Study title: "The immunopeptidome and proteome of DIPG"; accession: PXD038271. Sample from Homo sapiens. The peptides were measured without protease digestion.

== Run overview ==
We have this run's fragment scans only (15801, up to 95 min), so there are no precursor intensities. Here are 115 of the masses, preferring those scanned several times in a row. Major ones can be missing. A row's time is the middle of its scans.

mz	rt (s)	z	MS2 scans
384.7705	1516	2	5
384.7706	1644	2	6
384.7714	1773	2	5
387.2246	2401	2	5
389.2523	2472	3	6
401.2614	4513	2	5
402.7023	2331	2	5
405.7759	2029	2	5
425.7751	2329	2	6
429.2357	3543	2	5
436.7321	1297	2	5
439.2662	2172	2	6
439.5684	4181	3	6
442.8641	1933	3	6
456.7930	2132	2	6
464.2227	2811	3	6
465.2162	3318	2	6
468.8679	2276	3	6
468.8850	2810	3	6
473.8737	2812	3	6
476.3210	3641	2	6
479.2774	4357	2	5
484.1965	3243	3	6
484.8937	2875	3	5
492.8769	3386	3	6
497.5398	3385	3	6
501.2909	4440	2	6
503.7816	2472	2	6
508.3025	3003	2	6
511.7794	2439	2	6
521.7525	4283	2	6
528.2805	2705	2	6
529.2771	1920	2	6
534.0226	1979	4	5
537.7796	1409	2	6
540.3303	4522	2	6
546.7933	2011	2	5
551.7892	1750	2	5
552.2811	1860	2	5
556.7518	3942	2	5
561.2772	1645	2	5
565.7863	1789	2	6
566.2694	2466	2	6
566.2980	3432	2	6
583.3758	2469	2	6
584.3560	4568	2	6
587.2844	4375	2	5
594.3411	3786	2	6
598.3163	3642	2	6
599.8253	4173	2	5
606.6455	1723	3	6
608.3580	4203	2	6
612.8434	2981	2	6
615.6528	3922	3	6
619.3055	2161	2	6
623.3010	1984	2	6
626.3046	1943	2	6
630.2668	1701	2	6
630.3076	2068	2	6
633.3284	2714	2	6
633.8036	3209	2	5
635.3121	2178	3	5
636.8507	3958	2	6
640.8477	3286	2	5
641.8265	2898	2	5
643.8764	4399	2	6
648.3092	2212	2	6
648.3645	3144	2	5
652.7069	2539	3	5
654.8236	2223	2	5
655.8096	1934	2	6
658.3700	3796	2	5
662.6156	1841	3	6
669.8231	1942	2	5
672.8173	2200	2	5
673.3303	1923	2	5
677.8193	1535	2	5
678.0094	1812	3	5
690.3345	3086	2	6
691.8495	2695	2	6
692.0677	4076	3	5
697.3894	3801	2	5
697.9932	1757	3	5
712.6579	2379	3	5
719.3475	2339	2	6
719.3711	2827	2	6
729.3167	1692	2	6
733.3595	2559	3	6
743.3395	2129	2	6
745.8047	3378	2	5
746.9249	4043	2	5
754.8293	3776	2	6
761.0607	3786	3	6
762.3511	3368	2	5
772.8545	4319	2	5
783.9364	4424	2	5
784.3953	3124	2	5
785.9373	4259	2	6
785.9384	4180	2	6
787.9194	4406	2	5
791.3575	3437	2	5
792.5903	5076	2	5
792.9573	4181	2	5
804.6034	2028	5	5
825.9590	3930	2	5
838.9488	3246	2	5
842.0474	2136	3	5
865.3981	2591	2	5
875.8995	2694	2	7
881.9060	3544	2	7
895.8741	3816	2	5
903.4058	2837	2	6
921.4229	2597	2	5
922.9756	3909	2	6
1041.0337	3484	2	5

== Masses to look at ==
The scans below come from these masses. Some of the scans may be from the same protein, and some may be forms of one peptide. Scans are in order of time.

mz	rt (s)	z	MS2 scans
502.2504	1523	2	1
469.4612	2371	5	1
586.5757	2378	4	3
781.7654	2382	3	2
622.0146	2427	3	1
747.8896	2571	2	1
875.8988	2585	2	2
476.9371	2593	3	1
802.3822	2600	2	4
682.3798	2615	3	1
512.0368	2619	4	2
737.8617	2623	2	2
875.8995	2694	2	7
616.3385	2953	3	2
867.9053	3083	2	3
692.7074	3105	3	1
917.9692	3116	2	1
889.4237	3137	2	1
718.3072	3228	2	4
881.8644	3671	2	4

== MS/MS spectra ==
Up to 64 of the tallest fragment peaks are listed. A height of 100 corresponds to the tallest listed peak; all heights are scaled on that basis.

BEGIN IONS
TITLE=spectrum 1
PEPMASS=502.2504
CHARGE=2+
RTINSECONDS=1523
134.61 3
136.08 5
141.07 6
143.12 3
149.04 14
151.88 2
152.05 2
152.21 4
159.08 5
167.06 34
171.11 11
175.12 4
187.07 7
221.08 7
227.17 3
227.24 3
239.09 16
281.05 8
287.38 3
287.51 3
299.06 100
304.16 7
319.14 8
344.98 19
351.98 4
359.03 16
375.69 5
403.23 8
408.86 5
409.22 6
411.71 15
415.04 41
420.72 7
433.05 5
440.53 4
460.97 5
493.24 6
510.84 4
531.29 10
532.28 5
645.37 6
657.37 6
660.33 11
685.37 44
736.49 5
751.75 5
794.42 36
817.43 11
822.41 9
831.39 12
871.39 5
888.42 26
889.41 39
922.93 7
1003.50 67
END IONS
Fragment matches: no ion series assigned
Sequences that fit: unidentified

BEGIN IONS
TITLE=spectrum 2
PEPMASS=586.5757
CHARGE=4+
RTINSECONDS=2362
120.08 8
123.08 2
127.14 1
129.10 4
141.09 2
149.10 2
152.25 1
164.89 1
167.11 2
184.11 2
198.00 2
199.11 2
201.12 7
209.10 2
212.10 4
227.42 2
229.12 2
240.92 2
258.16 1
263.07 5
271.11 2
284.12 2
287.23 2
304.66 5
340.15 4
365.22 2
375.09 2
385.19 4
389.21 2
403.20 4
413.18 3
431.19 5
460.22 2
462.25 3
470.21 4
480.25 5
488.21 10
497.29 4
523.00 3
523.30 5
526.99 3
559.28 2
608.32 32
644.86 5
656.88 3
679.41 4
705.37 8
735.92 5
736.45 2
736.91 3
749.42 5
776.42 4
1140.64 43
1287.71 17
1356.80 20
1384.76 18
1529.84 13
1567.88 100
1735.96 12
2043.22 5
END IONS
Fragment matches: 1356.80 [y12]; 735.92 [y13(2+)]; 1567.88 [y14]; 523.30 [y14(3+)]; 1735.96 [y16]; 209.10 [b2]; 480.25 [b5]; 608.32 [b6]; 304.66 [b6(2+)]; 705.37 [b7]; 776.42 [b8]; 129.10 [y1-18]; 462.25 [b5-18]; 184.11 [PN-28 internal]; 201.12 [VT internal]; 212.10 [PN internal]; 229.12 [DL internal]
Sequences that fit:
1) AHVTAQPAPNPEDLKRATSIVK | fairly high

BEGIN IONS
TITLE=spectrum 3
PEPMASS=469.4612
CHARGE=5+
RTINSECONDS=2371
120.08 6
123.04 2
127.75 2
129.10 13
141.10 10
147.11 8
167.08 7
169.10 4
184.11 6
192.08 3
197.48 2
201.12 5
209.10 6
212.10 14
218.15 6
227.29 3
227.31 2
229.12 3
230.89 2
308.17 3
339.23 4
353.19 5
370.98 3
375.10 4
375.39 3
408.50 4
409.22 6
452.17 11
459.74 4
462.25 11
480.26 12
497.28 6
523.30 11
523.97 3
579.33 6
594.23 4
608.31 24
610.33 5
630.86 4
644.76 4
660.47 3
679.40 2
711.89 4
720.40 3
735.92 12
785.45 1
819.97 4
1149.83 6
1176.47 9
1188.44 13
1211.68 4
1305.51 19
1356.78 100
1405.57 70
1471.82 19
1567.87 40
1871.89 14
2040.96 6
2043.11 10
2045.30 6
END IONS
Same neutral mass as scan 2, in a different charge state and at about the same time. The peaks in common include scan 2's b2, b5, b6, y12, y13(2+), y14 and y14(3+).
Fragment matches: 147.11 [y1]; 339.23 [y9(3+)]; 1356.78 [y12]; 735.92 [y13(2+)]; 1567.87 [y14]; 523.30 [y14(3+)]; 819.97 [y15(2+)]; 579.33 [y16(3+)]; 209.10 [b2]; 308.17 [b3]; 409.22 [b4]; 480.26 [b5]; 608.31 [b6]; 353.19 [b7(2+)]; 129.10 [y1-18]; 462.25 [b5-18]; 141.10 [PA-28 internal]; 169.10 [PA internal]; 184.11 [PN-28 internal]; 201.12 [VT internal]; 212.10 [PN internal]; 229.12 [DL internal]
Sequences that fit:
1) AHVTAQPAPNPEDLKRATSIVK | high

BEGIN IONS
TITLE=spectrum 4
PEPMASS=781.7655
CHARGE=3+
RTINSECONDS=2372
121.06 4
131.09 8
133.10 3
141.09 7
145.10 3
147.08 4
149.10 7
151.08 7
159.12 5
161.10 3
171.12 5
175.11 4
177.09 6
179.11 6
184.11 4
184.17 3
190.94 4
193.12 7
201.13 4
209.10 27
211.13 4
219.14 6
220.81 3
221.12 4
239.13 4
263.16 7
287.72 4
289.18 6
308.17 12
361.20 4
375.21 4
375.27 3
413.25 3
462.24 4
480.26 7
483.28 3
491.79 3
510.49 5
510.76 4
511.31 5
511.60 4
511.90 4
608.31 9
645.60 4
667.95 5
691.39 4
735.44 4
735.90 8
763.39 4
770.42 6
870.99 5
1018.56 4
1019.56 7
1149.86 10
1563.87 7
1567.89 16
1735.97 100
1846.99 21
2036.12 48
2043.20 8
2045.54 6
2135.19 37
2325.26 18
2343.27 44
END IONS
The same neutral mass as scan 2, at another charge and at about the same time. Shared peaks include scan 2's b2, b5, b6, y14 and y16.
Fragment matches: 1567.89 [y14]; 1735.97 [y16]; 2036.12 [y19]; 1018.56 [y19(2+)]; 2135.19 [y20]; 209.10 [b2]; 308.17 [b3]; 480.26 [b5]; 608.31 [b6]; 1846.99 [y17-17]; 462.24 [b5-18]; 2343.27 [parent]
Sequences that fit:
1) AHVTAQPAPNPEDLKRATSIVK | low

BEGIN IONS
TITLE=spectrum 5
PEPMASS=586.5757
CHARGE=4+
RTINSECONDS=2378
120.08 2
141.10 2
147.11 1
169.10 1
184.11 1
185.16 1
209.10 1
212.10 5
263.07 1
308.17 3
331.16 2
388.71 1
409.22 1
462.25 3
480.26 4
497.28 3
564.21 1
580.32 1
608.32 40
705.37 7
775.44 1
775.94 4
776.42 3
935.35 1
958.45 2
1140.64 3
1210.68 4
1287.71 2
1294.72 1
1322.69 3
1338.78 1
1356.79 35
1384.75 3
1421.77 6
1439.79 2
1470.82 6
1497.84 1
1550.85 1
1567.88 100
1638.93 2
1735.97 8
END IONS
The same precursor as scan 2 and at about the same time. Shared peaks include scan 2's b2, b5, b6, b7, y12, y14 and y16.
Fragment matches: 147.11 [y1]; 1356.79 [y12]; 1470.82 [y13]; 1567.88 [y14]; 1638.93 [y15]; 1735.97 [y16]; 209.10 [b2]; 308.17 [b3]; 409.22 [b4]; 480.26 [b5]; 608.32 [b6]; 705.37 [b7]; 388.71 [b8(2+)]; 1338.78 [y12-18]; 1550.85 [y14-17]; 775.44 [y14-18(2+)]; 462.25 [b5-18]; 580.32 [a6]; 141.10 [PA-28 internal]; 169.10 [PA internal]; 184.11 [PN-28 internal]; 212.10 [PN internal]
Sequences that fit:
1) AHVTAQPAPNPEDLKRATSIVK | fairly high

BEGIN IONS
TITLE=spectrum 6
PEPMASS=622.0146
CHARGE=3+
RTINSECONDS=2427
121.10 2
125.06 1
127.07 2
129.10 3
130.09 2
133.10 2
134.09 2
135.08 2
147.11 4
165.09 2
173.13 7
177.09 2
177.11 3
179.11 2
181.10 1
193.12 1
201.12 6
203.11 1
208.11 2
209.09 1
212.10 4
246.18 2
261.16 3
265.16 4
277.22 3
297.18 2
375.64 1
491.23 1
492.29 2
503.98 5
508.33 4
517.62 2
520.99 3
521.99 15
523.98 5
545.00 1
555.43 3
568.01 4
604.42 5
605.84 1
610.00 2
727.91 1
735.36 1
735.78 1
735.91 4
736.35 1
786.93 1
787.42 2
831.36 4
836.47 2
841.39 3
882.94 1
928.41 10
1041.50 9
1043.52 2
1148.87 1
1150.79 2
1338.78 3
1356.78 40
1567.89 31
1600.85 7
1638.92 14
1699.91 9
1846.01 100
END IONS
Relative to scan 3, this peptide measures about 479.25 Da lighter. Shared peaks include scan 3's y1, y12, y13(2+) and y14.
Fragment matches: 147.11 [y1]; 246.18 [y2]; 508.33 [y9(2+)]; 1356.78 [y12]; 735.91 [y13(2+)]; 1567.89 [y14]; 1638.92 [y15]; 129.10 [y1-18]; 130.09 [y1-17]; 1338.78 [y12-18]; 208.11 [b2-18]; 209.09 [b2-17]; 491.23 [b5-17]; 831.36 [b8-18]; 1600.85 [b15-18]; 1699.91 [b16-18]
Sequences that fit:
1) QPAPNPEDLKRATSIVK | fairly high

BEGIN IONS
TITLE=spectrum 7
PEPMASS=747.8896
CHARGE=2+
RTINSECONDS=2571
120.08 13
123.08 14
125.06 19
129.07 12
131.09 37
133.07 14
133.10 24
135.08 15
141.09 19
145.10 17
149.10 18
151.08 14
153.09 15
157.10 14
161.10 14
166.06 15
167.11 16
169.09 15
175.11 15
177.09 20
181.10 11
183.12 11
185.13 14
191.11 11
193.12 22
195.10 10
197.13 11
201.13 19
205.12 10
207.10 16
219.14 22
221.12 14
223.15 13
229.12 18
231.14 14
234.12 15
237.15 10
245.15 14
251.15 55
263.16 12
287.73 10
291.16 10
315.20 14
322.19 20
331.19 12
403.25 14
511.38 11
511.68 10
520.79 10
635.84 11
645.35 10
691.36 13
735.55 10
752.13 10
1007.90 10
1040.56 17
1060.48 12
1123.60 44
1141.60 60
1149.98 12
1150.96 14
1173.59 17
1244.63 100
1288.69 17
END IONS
Fragment matches: 207.10 [y2]; 1173.59 [y11]; 1244.63 [y12]; 691.36 [y13(2+)]; 251.15 [b2]; 322.19 [b3]; 1040.56 [b10]; 520.79 [b10(2+)]; 1141.60 [b11]; 1288.69 [b12]; 1123.60 [b11-18]; 635.84 [b12-18(2+)]; 223.15 [a2]; 120.08 [immonium F]
Sequences that fit:
1) LHALSRYGAATFTS | fairly high

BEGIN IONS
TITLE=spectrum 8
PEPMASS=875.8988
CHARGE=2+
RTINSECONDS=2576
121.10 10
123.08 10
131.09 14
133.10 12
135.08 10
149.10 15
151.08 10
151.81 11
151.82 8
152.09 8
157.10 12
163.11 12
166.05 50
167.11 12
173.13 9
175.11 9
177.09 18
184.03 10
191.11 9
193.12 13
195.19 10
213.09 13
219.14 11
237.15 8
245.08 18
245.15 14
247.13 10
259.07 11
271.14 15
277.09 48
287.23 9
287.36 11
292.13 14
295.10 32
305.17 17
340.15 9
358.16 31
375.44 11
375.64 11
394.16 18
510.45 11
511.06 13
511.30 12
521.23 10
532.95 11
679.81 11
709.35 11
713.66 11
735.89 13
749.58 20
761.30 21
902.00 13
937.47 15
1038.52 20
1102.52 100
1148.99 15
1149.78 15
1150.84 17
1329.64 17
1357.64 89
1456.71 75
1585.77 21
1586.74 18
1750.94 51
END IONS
Fragment matches: 166.05 [y1]; 295.10 [y2]; 394.16 [y3]; 1102.52 [y10]; 245.08 [b2]; 358.16 [b3]; 521.23 [b4]; 1357.64 [b12]; 1456.71 [b13]; 1585.77 [b14]; 277.09 [y2-18]; 1038.52 [y10-64]; 340.15 [b3-18]; 1329.64 [a12]; 292.13 [YQ internal]
Sequences that fit:
1) EDIYQPRAPSAEVEM[Oxidation] | high

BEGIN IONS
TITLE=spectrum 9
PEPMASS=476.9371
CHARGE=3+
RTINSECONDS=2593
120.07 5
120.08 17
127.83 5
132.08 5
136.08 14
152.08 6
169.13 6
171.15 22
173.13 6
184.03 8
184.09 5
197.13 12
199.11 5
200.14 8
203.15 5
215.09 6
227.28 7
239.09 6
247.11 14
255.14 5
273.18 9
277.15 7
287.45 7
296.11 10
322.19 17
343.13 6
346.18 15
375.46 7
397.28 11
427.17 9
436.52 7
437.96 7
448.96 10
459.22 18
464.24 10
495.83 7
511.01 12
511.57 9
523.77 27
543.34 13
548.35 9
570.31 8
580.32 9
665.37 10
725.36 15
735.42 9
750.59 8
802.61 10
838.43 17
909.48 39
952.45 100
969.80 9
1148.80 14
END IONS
Fragment matches: 120.07 [y1]; 725.36 [y7]; 838.43 [y8]; 909.48 [y9]; 523.77 [y10(2+)]; 580.32 [y11(2+)]; 665.37 [y13(2+)]; 171.15 [a2]; 322.19 [ALH internal]; 136.08 [immonium Y]
Sequences that fit:
1) VVALHALSRYGAAT | high

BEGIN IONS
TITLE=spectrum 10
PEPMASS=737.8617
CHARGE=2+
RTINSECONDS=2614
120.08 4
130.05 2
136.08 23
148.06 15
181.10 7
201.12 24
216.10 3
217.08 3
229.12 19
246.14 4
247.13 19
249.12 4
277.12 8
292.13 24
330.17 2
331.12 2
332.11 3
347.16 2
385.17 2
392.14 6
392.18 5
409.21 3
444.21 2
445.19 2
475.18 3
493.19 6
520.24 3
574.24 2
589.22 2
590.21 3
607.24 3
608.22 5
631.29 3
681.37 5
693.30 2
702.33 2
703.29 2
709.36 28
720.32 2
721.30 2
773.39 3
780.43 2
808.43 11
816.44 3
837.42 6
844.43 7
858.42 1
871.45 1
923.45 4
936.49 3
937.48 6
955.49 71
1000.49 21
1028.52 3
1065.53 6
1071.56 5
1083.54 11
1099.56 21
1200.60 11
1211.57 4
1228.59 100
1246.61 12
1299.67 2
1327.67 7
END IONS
Fragment matches: 148.06 [y1]; 247.13 [y2]; 631.29 [y6]; 702.33 [y7]; 858.42 [y8]; 955.49 [y9]; 1083.54 [y10]; 1246.61 [y11]; 229.12 [b2]; 392.18 [b3]; 520.24 [b4]; 773.39 [b6]; 844.43 [b7]; 1028.52 [b9]; 1099.56 [b10]; 1228.59 [b11]; 1327.67 [b12]; 130.05 [y1-18]; 937.48 [y9-18]; 1065.53 [y10-18]; 1211.57 [b11-17]; 201.12 [a2]; 816.44 [a7]; 1071.56 [a10]; 1200.60 [a11]; 1299.67 [a12]; 292.13 [YQ internal]; 385.17 [PSAE internal]; 136.08 [immonium Y]
Sequences that fit:
1) DIYQPRAPSAEVE | high

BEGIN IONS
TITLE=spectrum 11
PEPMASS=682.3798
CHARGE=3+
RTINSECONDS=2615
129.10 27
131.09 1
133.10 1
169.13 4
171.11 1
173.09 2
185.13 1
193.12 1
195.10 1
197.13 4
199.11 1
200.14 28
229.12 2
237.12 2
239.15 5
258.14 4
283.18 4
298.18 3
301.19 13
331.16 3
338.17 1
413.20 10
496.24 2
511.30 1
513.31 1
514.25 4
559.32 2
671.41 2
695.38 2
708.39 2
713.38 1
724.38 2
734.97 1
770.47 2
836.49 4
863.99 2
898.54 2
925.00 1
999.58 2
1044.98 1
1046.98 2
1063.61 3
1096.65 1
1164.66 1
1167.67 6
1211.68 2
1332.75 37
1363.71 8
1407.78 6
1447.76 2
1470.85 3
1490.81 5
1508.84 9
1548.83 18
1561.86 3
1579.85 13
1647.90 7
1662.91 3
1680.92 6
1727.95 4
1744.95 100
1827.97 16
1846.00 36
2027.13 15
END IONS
Fragment matches: 237.12 [y2]; 338.17 [y3]; 708.39 [y6]; 836.49 [y7]; 1063.61 [y10]; 1164.66 [y11]; 1332.75 [y13]; 1447.76 [y14]; 724.38 [y14(2+)]; 1548.83 [y15]; 1647.90 [y16]; 1744.95 [y17]; 1846.00 [y18]; 200.14 [b2]; 301.19 [b3]; 713.38 [b7]; 1827.97 [y18-18]; 283.18 [b3-18]; 695.38 [b7-18]; 169.13 [PV-28 internal]; 171.11 [AV internal]; 173.09 [AT internal]; 197.13 [PV internal]; 199.11 [TP internal]; 258.14 [KE internal]; 298.18 [TPV internal]; 413.20 [PVTD internal]
Sequences that fit:
1) AKTPVTDPATGAVKEKITAF | high

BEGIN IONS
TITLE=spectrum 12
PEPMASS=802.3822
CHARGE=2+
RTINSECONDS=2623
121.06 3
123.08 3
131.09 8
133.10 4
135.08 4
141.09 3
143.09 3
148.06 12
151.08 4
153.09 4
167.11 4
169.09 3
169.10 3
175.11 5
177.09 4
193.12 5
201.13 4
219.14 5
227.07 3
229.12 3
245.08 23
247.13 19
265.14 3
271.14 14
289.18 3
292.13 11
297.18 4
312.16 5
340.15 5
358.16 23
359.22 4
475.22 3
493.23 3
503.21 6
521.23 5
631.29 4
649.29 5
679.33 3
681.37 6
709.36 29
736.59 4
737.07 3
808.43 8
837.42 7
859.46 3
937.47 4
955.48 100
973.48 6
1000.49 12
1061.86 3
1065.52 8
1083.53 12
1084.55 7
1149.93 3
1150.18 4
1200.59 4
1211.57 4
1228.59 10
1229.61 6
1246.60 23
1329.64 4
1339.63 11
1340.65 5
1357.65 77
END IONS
Relative to scan 10, the neutral mass is about 129.04 Da heavier. Shared peaks include that scan's y1, y2, y6, y9, y10 and y11. Shifted by that mass: scan 10's b2 to 358.16 (b3 here), b3 to 521.23 (b4 here), b4 to 649.29 (b5 here), b7 to 973.48 (b8 here), b10 to 1228.59 (b11 here).
Fragment matches: 148.06 [y1]; 247.13 [y2]; 631.29 [y6]; 955.48 [y9]; 1083.53 [y10]; 1246.60 [y11]; 245.08 [b2]; 358.16 [b3]; 521.23 [b4]; 649.29 [b5]; 973.48 [b8]; 1228.59 [b11]; 1357.65 [b12]; 679.33 [b12(2+)]; 229.12 [y2-18]; 937.47 [y9-18]; 1065.52 [y10-18]; 227.07 [b2-18]; 340.15 [b3-18]; 503.21 [b4-18]; 1211.57 [b11-17]; 1339.63 [b12-18]; 493.23 [a4]; 1329.64 [a12]; 292.13 [YQ internal]
Sequences that fit:
1) EDIYQPRAPSAEVE | high

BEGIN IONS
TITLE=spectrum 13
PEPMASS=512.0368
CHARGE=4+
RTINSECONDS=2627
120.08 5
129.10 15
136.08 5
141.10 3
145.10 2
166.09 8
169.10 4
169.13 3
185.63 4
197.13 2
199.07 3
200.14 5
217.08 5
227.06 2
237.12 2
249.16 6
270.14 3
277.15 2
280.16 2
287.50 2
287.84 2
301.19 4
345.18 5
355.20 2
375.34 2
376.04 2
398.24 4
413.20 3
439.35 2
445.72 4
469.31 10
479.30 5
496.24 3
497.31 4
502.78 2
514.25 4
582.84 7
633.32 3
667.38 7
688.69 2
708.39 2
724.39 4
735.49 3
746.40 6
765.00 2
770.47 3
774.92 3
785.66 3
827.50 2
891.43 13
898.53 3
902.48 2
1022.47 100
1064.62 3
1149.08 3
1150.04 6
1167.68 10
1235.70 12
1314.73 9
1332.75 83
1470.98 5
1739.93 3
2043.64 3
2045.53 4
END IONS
Same neutral mass as scan 11, in a different charge state and at about the same time. Recurring here: that scan's b2, b3, y2, y6, y13 and y14(2+).
Fragment matches: 166.09 [y1]; 237.12 [y2]; 708.39 [y6]; 582.84 [y11(2+)]; 1235.70 [y12]; 1332.75 [y13]; 724.39 [y14(2+)]; 774.92 [y15(2+)]; 200.14 [b2]; 301.19 [b3]; 398.24 [b4]; 497.31 [b5]; 249.16 [b5(2+)]; 1314.73 [y13-18]; 479.30 [b5-18]; 469.31 [a5]; 270.14 [PAT internal]; 413.20 [PVTD internal]; 120.08 [immonium F]
Sequences that fit:
1) AKTPVTDPATGAVKEKITAF | high

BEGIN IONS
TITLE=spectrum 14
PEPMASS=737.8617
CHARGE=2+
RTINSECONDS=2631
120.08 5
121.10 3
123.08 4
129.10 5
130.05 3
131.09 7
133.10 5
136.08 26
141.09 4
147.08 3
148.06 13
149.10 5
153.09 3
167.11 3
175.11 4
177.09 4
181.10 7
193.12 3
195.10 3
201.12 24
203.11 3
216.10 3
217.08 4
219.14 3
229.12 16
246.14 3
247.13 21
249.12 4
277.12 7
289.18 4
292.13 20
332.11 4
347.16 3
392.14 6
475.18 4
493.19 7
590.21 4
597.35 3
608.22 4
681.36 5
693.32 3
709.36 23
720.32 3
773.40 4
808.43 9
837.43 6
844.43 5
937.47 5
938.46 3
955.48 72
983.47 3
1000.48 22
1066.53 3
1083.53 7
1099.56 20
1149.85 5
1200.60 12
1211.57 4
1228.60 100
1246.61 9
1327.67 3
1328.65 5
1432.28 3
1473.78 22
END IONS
Same precursor as scan 10 and at about the same time. Recurring here: that scan's b10, b11, b12, y1, y2, y9, y10 and y11.
Fragment matches: 148.06 [y1]; 247.13 [y2]; 955.48 [y9]; 1083.53 [y10]; 1246.61 [y11]; 229.12 [b2]; 773.40 [b6]; 844.43 [b7]; 1099.56 [b10]; 1228.60 [b11]; 1327.67 [b12]; 130.05 [y1-18]; 937.47 [y9-18]; 938.46 [y9-17]; 1066.53 [y10-17]; 1211.57 [b11-17]; 201.12 [a2]; 1200.60 [a11]; 292.13 [YQ internal]; 136.08 [immonium Y]
Sequences that fit:
1) DIYQPRAPSAEVE | high

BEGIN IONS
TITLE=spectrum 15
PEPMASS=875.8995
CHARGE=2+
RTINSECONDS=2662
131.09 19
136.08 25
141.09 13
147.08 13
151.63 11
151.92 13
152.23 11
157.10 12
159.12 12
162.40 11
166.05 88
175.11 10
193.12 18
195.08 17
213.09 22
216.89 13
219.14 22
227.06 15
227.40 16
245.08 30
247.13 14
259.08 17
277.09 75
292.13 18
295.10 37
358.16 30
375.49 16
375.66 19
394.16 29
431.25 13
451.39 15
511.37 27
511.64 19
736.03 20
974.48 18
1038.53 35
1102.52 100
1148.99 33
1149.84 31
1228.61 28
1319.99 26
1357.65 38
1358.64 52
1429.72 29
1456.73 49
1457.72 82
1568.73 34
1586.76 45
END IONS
The same precursor as scan 8. Shared peaks include scan 8's b2, b3, b12, b13, y1, y2, y3 and y10.
Fragment matches: 166.05 [y1]; 295.10 [y2]; 394.16 [y3]; 1102.52 [y10]; 245.08 [b2]; 358.16 [b3]; 1228.61 [b11]; 1357.65 [b12]; 1456.73 [b13]; 277.09 [y2-18]; 1038.53 [y10-64]; 227.06 [b2-18]; 1568.73 [b14-17]; 292.13 [YQ internal]; 136.08 [immonium Y]; 1358.64 [b12+i]
Sequences that fit:
1) EDIYQPRAPSAEVEM[Oxidation] | high

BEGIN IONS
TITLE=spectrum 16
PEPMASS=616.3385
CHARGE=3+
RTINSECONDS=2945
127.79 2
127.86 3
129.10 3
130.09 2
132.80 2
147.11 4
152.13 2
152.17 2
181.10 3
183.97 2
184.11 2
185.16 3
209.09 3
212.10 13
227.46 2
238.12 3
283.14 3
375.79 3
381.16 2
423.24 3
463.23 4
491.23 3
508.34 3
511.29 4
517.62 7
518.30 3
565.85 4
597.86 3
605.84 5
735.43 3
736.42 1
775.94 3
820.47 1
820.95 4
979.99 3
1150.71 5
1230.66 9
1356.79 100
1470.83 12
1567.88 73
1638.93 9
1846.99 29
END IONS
Against scan 6, the neutral mass is about 17.03 Da lighter. The peaks in common include scan 6's y1, y9(2+), y12, y14 and y15.
Fragment matches: 147.11 [y1]; 508.34 [y9(2+)]; 565.85 [y10(2+)]; 1356.79 [y12]; 1470.83 [y13]; 1567.88 [y14]; 1638.93 [y15]; 209.09 [b2]; 491.23 [b5]; 129.10 [y1-18]; 130.09 [y1-17]; 775.94 [y14-17(2+)]; 181.10 [a2]; 463.23 [a5]; 184.11 [PN-28 internal]; 212.10 [PN internal]; 283.14 [APN internal]
Sequences that fit:
1) [Gln->pyro-Glu]-QPAPNPEDLKRATSIVK | fairly high

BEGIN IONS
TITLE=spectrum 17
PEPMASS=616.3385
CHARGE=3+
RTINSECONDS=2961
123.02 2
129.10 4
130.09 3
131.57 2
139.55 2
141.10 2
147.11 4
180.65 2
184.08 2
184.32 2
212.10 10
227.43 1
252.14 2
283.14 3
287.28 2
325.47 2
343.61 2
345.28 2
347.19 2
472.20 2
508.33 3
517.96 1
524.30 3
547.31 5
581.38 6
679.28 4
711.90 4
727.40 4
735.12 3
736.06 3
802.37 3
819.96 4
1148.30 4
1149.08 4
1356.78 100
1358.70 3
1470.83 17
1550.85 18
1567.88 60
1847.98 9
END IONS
Same precursor as scan 16 and at about the same time. Shared peaks include scan 16's y1, y9(2+), y12, y13 and y14.
Fragment matches: 147.11 [y1]; 508.33 [y9(2+)]; 1356.78 [y12]; 1470.83 [y13]; 1567.88 [y14]; 819.96 [y15(2+)]; 129.10 [y1-18]; 130.09 [y1-17]; 727.40 [y13-17(2+)]; 1550.85 [y14-17]; 252.14 [a3]; 212.10 [PN internal]; 283.14 [APN internal]
Sequences that fit:
1) [Gln->pyro-Glu]-QPAPNPEDLKRATSIVK | fairly high

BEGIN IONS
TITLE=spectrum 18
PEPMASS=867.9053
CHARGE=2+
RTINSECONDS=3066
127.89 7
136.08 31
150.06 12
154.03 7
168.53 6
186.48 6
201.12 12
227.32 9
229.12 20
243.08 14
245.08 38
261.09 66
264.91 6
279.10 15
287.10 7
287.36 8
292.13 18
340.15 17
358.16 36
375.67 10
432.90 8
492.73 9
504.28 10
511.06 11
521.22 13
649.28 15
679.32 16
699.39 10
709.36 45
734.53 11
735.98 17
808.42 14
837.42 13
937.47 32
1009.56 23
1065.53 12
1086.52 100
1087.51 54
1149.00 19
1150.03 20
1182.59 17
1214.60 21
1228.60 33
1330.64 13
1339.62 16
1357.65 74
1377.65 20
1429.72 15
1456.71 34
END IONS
Compared with scan 8, this peptide measures about 15.99 Da lighter. Recurring here: that scan's b2, b3, b4, b12 and b13. Moved by the same mass: that scan's y2 to 279.10, y10 to 1086.52.
Fragment matches: 150.06 [y1]; 279.10 [y2]; 1086.52 [y10]; 1214.60 [y11]; 1377.65 [y12]; 245.08 [b2]; 358.16 [b3]; 521.22 [b4]; 649.28 [b5]; 1228.60 [b11]; 1357.65 [b12]; 679.32 [b12(2+)]; 1456.71 [b13]; 261.09 [y2-18]; 340.15 [b3-18]; 1339.62 [b12-18]; 201.12 [DI-28 internal]; 229.12 [DI internal]; 292.13 [YQ internal]; 136.08 [immonium Y]
Sequences that fit:
1) EDIYQPRAPSAEVEM | high

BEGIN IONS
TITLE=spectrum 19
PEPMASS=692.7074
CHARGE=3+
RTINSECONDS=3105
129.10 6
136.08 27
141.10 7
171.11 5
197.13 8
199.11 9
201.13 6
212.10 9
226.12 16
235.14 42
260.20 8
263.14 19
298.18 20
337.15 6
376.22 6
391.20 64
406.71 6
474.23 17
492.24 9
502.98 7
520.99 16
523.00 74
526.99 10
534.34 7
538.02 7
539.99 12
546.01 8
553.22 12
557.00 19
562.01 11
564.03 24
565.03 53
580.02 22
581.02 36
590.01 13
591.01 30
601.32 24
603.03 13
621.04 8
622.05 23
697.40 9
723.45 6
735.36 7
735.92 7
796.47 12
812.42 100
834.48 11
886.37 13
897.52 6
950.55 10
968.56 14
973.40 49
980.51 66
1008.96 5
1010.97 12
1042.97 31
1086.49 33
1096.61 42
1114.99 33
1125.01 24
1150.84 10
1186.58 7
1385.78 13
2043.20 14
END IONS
Fragment matches: 260.20 [y2]; 601.32 [y5]; 812.42 [y7]; 406.71 [y7(2+)]; 980.51 [y9]; 263.14 [b2]; 376.22 [b3]; 697.40 [b6]; 796.47 [b7]; 897.52 [b8]; 968.56 [b9]; 1096.61 [b10]; 129.10 [y1-18]; 950.55 [b9-18]; 235.14 [a2]; 553.22 [PNPED internal]; 136.08 [immonium Y]
Sequences that fit:
1) YVILAHVTAQPAPNPEDLK | high

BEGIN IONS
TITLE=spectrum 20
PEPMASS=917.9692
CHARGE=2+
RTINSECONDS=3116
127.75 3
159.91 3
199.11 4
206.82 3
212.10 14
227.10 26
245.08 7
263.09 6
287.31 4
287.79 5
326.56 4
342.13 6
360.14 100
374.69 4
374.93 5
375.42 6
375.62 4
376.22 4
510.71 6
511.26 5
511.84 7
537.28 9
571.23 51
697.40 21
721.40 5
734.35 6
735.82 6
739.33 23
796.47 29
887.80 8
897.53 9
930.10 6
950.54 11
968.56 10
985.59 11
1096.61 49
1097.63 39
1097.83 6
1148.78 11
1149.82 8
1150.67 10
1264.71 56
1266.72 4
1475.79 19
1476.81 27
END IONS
Relative to scan 19, the neutral mass is about 241.18 Da lighter. Recurring here: that scan's b3, b6, b7, b8, b9 and b10. Shifted by that mass: that scan's y5 to 360.14 (y3 here), y7 to 571.23 (y5 here), y9 to 739.33 (y7 here).
Fragment matches: 263.09 [y2]; 360.14 [y3]; 571.23 [y5]; 739.33 [y7]; 376.22 [b3]; 697.40 [b6]; 796.47 [b7]; 897.53 [b8]; 968.56 [b9]; 1096.61 [b10]; 1264.71 [b12]; 1475.79 [b14]; 245.08 [y2-18]; 342.13 [y3-18]; 950.54 [b9-18]; 199.11 [PE-28 internal]; 212.10 [PN internal]; 227.10 [PE internal]
Sequences that fit:
1) YVILAHVTAQPAPNPED | high

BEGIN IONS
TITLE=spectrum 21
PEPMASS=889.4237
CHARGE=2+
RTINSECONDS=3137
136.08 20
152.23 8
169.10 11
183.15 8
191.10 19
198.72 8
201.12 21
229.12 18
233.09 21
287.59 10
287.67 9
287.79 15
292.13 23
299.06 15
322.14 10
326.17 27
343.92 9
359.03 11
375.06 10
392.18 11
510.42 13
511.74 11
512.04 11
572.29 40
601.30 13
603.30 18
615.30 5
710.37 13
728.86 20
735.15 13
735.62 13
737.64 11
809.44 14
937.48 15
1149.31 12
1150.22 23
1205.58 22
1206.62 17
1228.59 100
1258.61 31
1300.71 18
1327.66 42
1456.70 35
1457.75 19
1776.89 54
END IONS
Relative to scan 10, the neutral mass is about 303.12 Da heavier. Shared peaks include scan 10's b2, b3, b11 and b12. Moved by the same mass: scan 10's y9 to 1258.61 (y12 here).
Fragment matches: 191.10 [y2]; 322.14 [y3]; 1258.61 [y12]; 229.12 [b2]; 392.18 [b3]; 1228.59 [b11]; 1327.66 [b12]; 1456.70 [b13]; 728.86 [b13(2+)]; 201.12 [a2]; 136.08 [immonium Y]
Sequences that fit:
1) DIYQPRAPSAEVEMTA | fairly high

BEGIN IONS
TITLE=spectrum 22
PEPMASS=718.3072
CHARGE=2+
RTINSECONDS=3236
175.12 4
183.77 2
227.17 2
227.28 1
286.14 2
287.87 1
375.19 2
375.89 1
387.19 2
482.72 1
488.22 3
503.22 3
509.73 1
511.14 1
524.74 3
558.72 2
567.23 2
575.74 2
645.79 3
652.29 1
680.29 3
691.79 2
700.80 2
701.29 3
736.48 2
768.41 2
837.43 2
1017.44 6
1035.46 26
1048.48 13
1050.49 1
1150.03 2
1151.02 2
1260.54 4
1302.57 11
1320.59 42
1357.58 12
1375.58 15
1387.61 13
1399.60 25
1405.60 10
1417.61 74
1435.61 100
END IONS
Fragment matches: no ion series assigned
Sequences that fit: none found

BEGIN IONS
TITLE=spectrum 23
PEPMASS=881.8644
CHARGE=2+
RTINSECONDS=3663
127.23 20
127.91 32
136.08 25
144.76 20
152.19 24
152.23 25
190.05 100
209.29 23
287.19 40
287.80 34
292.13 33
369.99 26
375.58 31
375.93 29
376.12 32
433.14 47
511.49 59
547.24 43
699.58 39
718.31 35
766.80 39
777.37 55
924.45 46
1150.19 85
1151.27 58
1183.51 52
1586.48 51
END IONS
Fragment matches: 777.37 [y9]; 924.45 [y10]; 1183.51 [y13]; 190.05 [b1]; 376.12 [b3]; 433.14 [b4]; 292.13 [FGS internal]
Sequences that fit:
1) [Acetyl]-M[Oxidation]EGGFGSDFGGSGSGKLD | fairly high

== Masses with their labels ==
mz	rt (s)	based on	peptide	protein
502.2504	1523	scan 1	unlabelled	-
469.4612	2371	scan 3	AHVTAQPAPNPEDLKRATSIVK	A2M of Bos taurus, a contaminant
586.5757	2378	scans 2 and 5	AHVTAQPAPNPEDLKRATSIVK	A2M of Bos taurus, a contaminant
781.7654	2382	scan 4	AHVTAQPAPNPEDLKRATSIVK (uncertain)	A2M of Bos taurus, a contaminant, if the peptide is right
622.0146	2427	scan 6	QPAPNPEDLKRATSIVK	A2M of Bos taurus, a contaminant
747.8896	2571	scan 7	LHALSRYGAATFTS	A2M of Bos taurus, a contaminant
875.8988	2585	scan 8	EDIYQPRAPSAEVEM[Oxidation]	A2M of Bos taurus, a contaminant
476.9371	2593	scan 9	VVALHALSRYGAAT	A2M of Bos taurus, a contaminant
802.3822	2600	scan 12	EDIYQPRAPSAEVE	A2M of Bos taurus, a contaminant
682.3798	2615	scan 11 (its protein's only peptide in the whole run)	AKTPVTDPATGAVKEKITAF	ACADVL (rests on one peptide)
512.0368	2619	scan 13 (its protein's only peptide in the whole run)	AKTPVTDPATGAVKEKITAF	ACADVL (rests on one peptide)
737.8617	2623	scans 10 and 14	DIYQPRAPSAEVE	A2M of Bos taurus, a contaminant
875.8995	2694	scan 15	EDIYQPRAPSAEVEM[Oxidation]	A2M of Bos taurus, a contaminant
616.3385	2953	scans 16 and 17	[Gln->pyro-Glu]-QPAPNPEDLKRATSIVK	A2M of Bos taurus, a contaminant
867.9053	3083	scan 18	EDIYQPRAPSAEVEM	A2M of Bos taurus, a contaminant
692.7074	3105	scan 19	YVILAHVTAQPAPNPEDLK	A2M of Bos taurus, a contaminant
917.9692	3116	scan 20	YVILAHVTAQPAPNPED	A2M of Bos taurus, a contaminant
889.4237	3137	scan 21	DIYQPRAPSAEVEMTA	A2M of Bos taurus, a contaminant
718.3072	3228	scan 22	unlabelled	-
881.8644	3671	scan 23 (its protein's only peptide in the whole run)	[Acetyl]-M[Oxidation]EGGFGSDFGGSGSGKLD	TIMM13 (rests on one peptide)

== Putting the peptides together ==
- Scans 2, 3, 5, 6, 7, 8, 9, 10, 12, 14, 15, 16, 17, 18, 19, 20 and 21: 10 peptides of Alpha-2-macroglobulin (A2M, Q7SIH1, Bos taurus), a common contaminant. These scans cover residues 1231-1273 and 1292-1308 of its 1510 residues. Scan 4 may belong here too.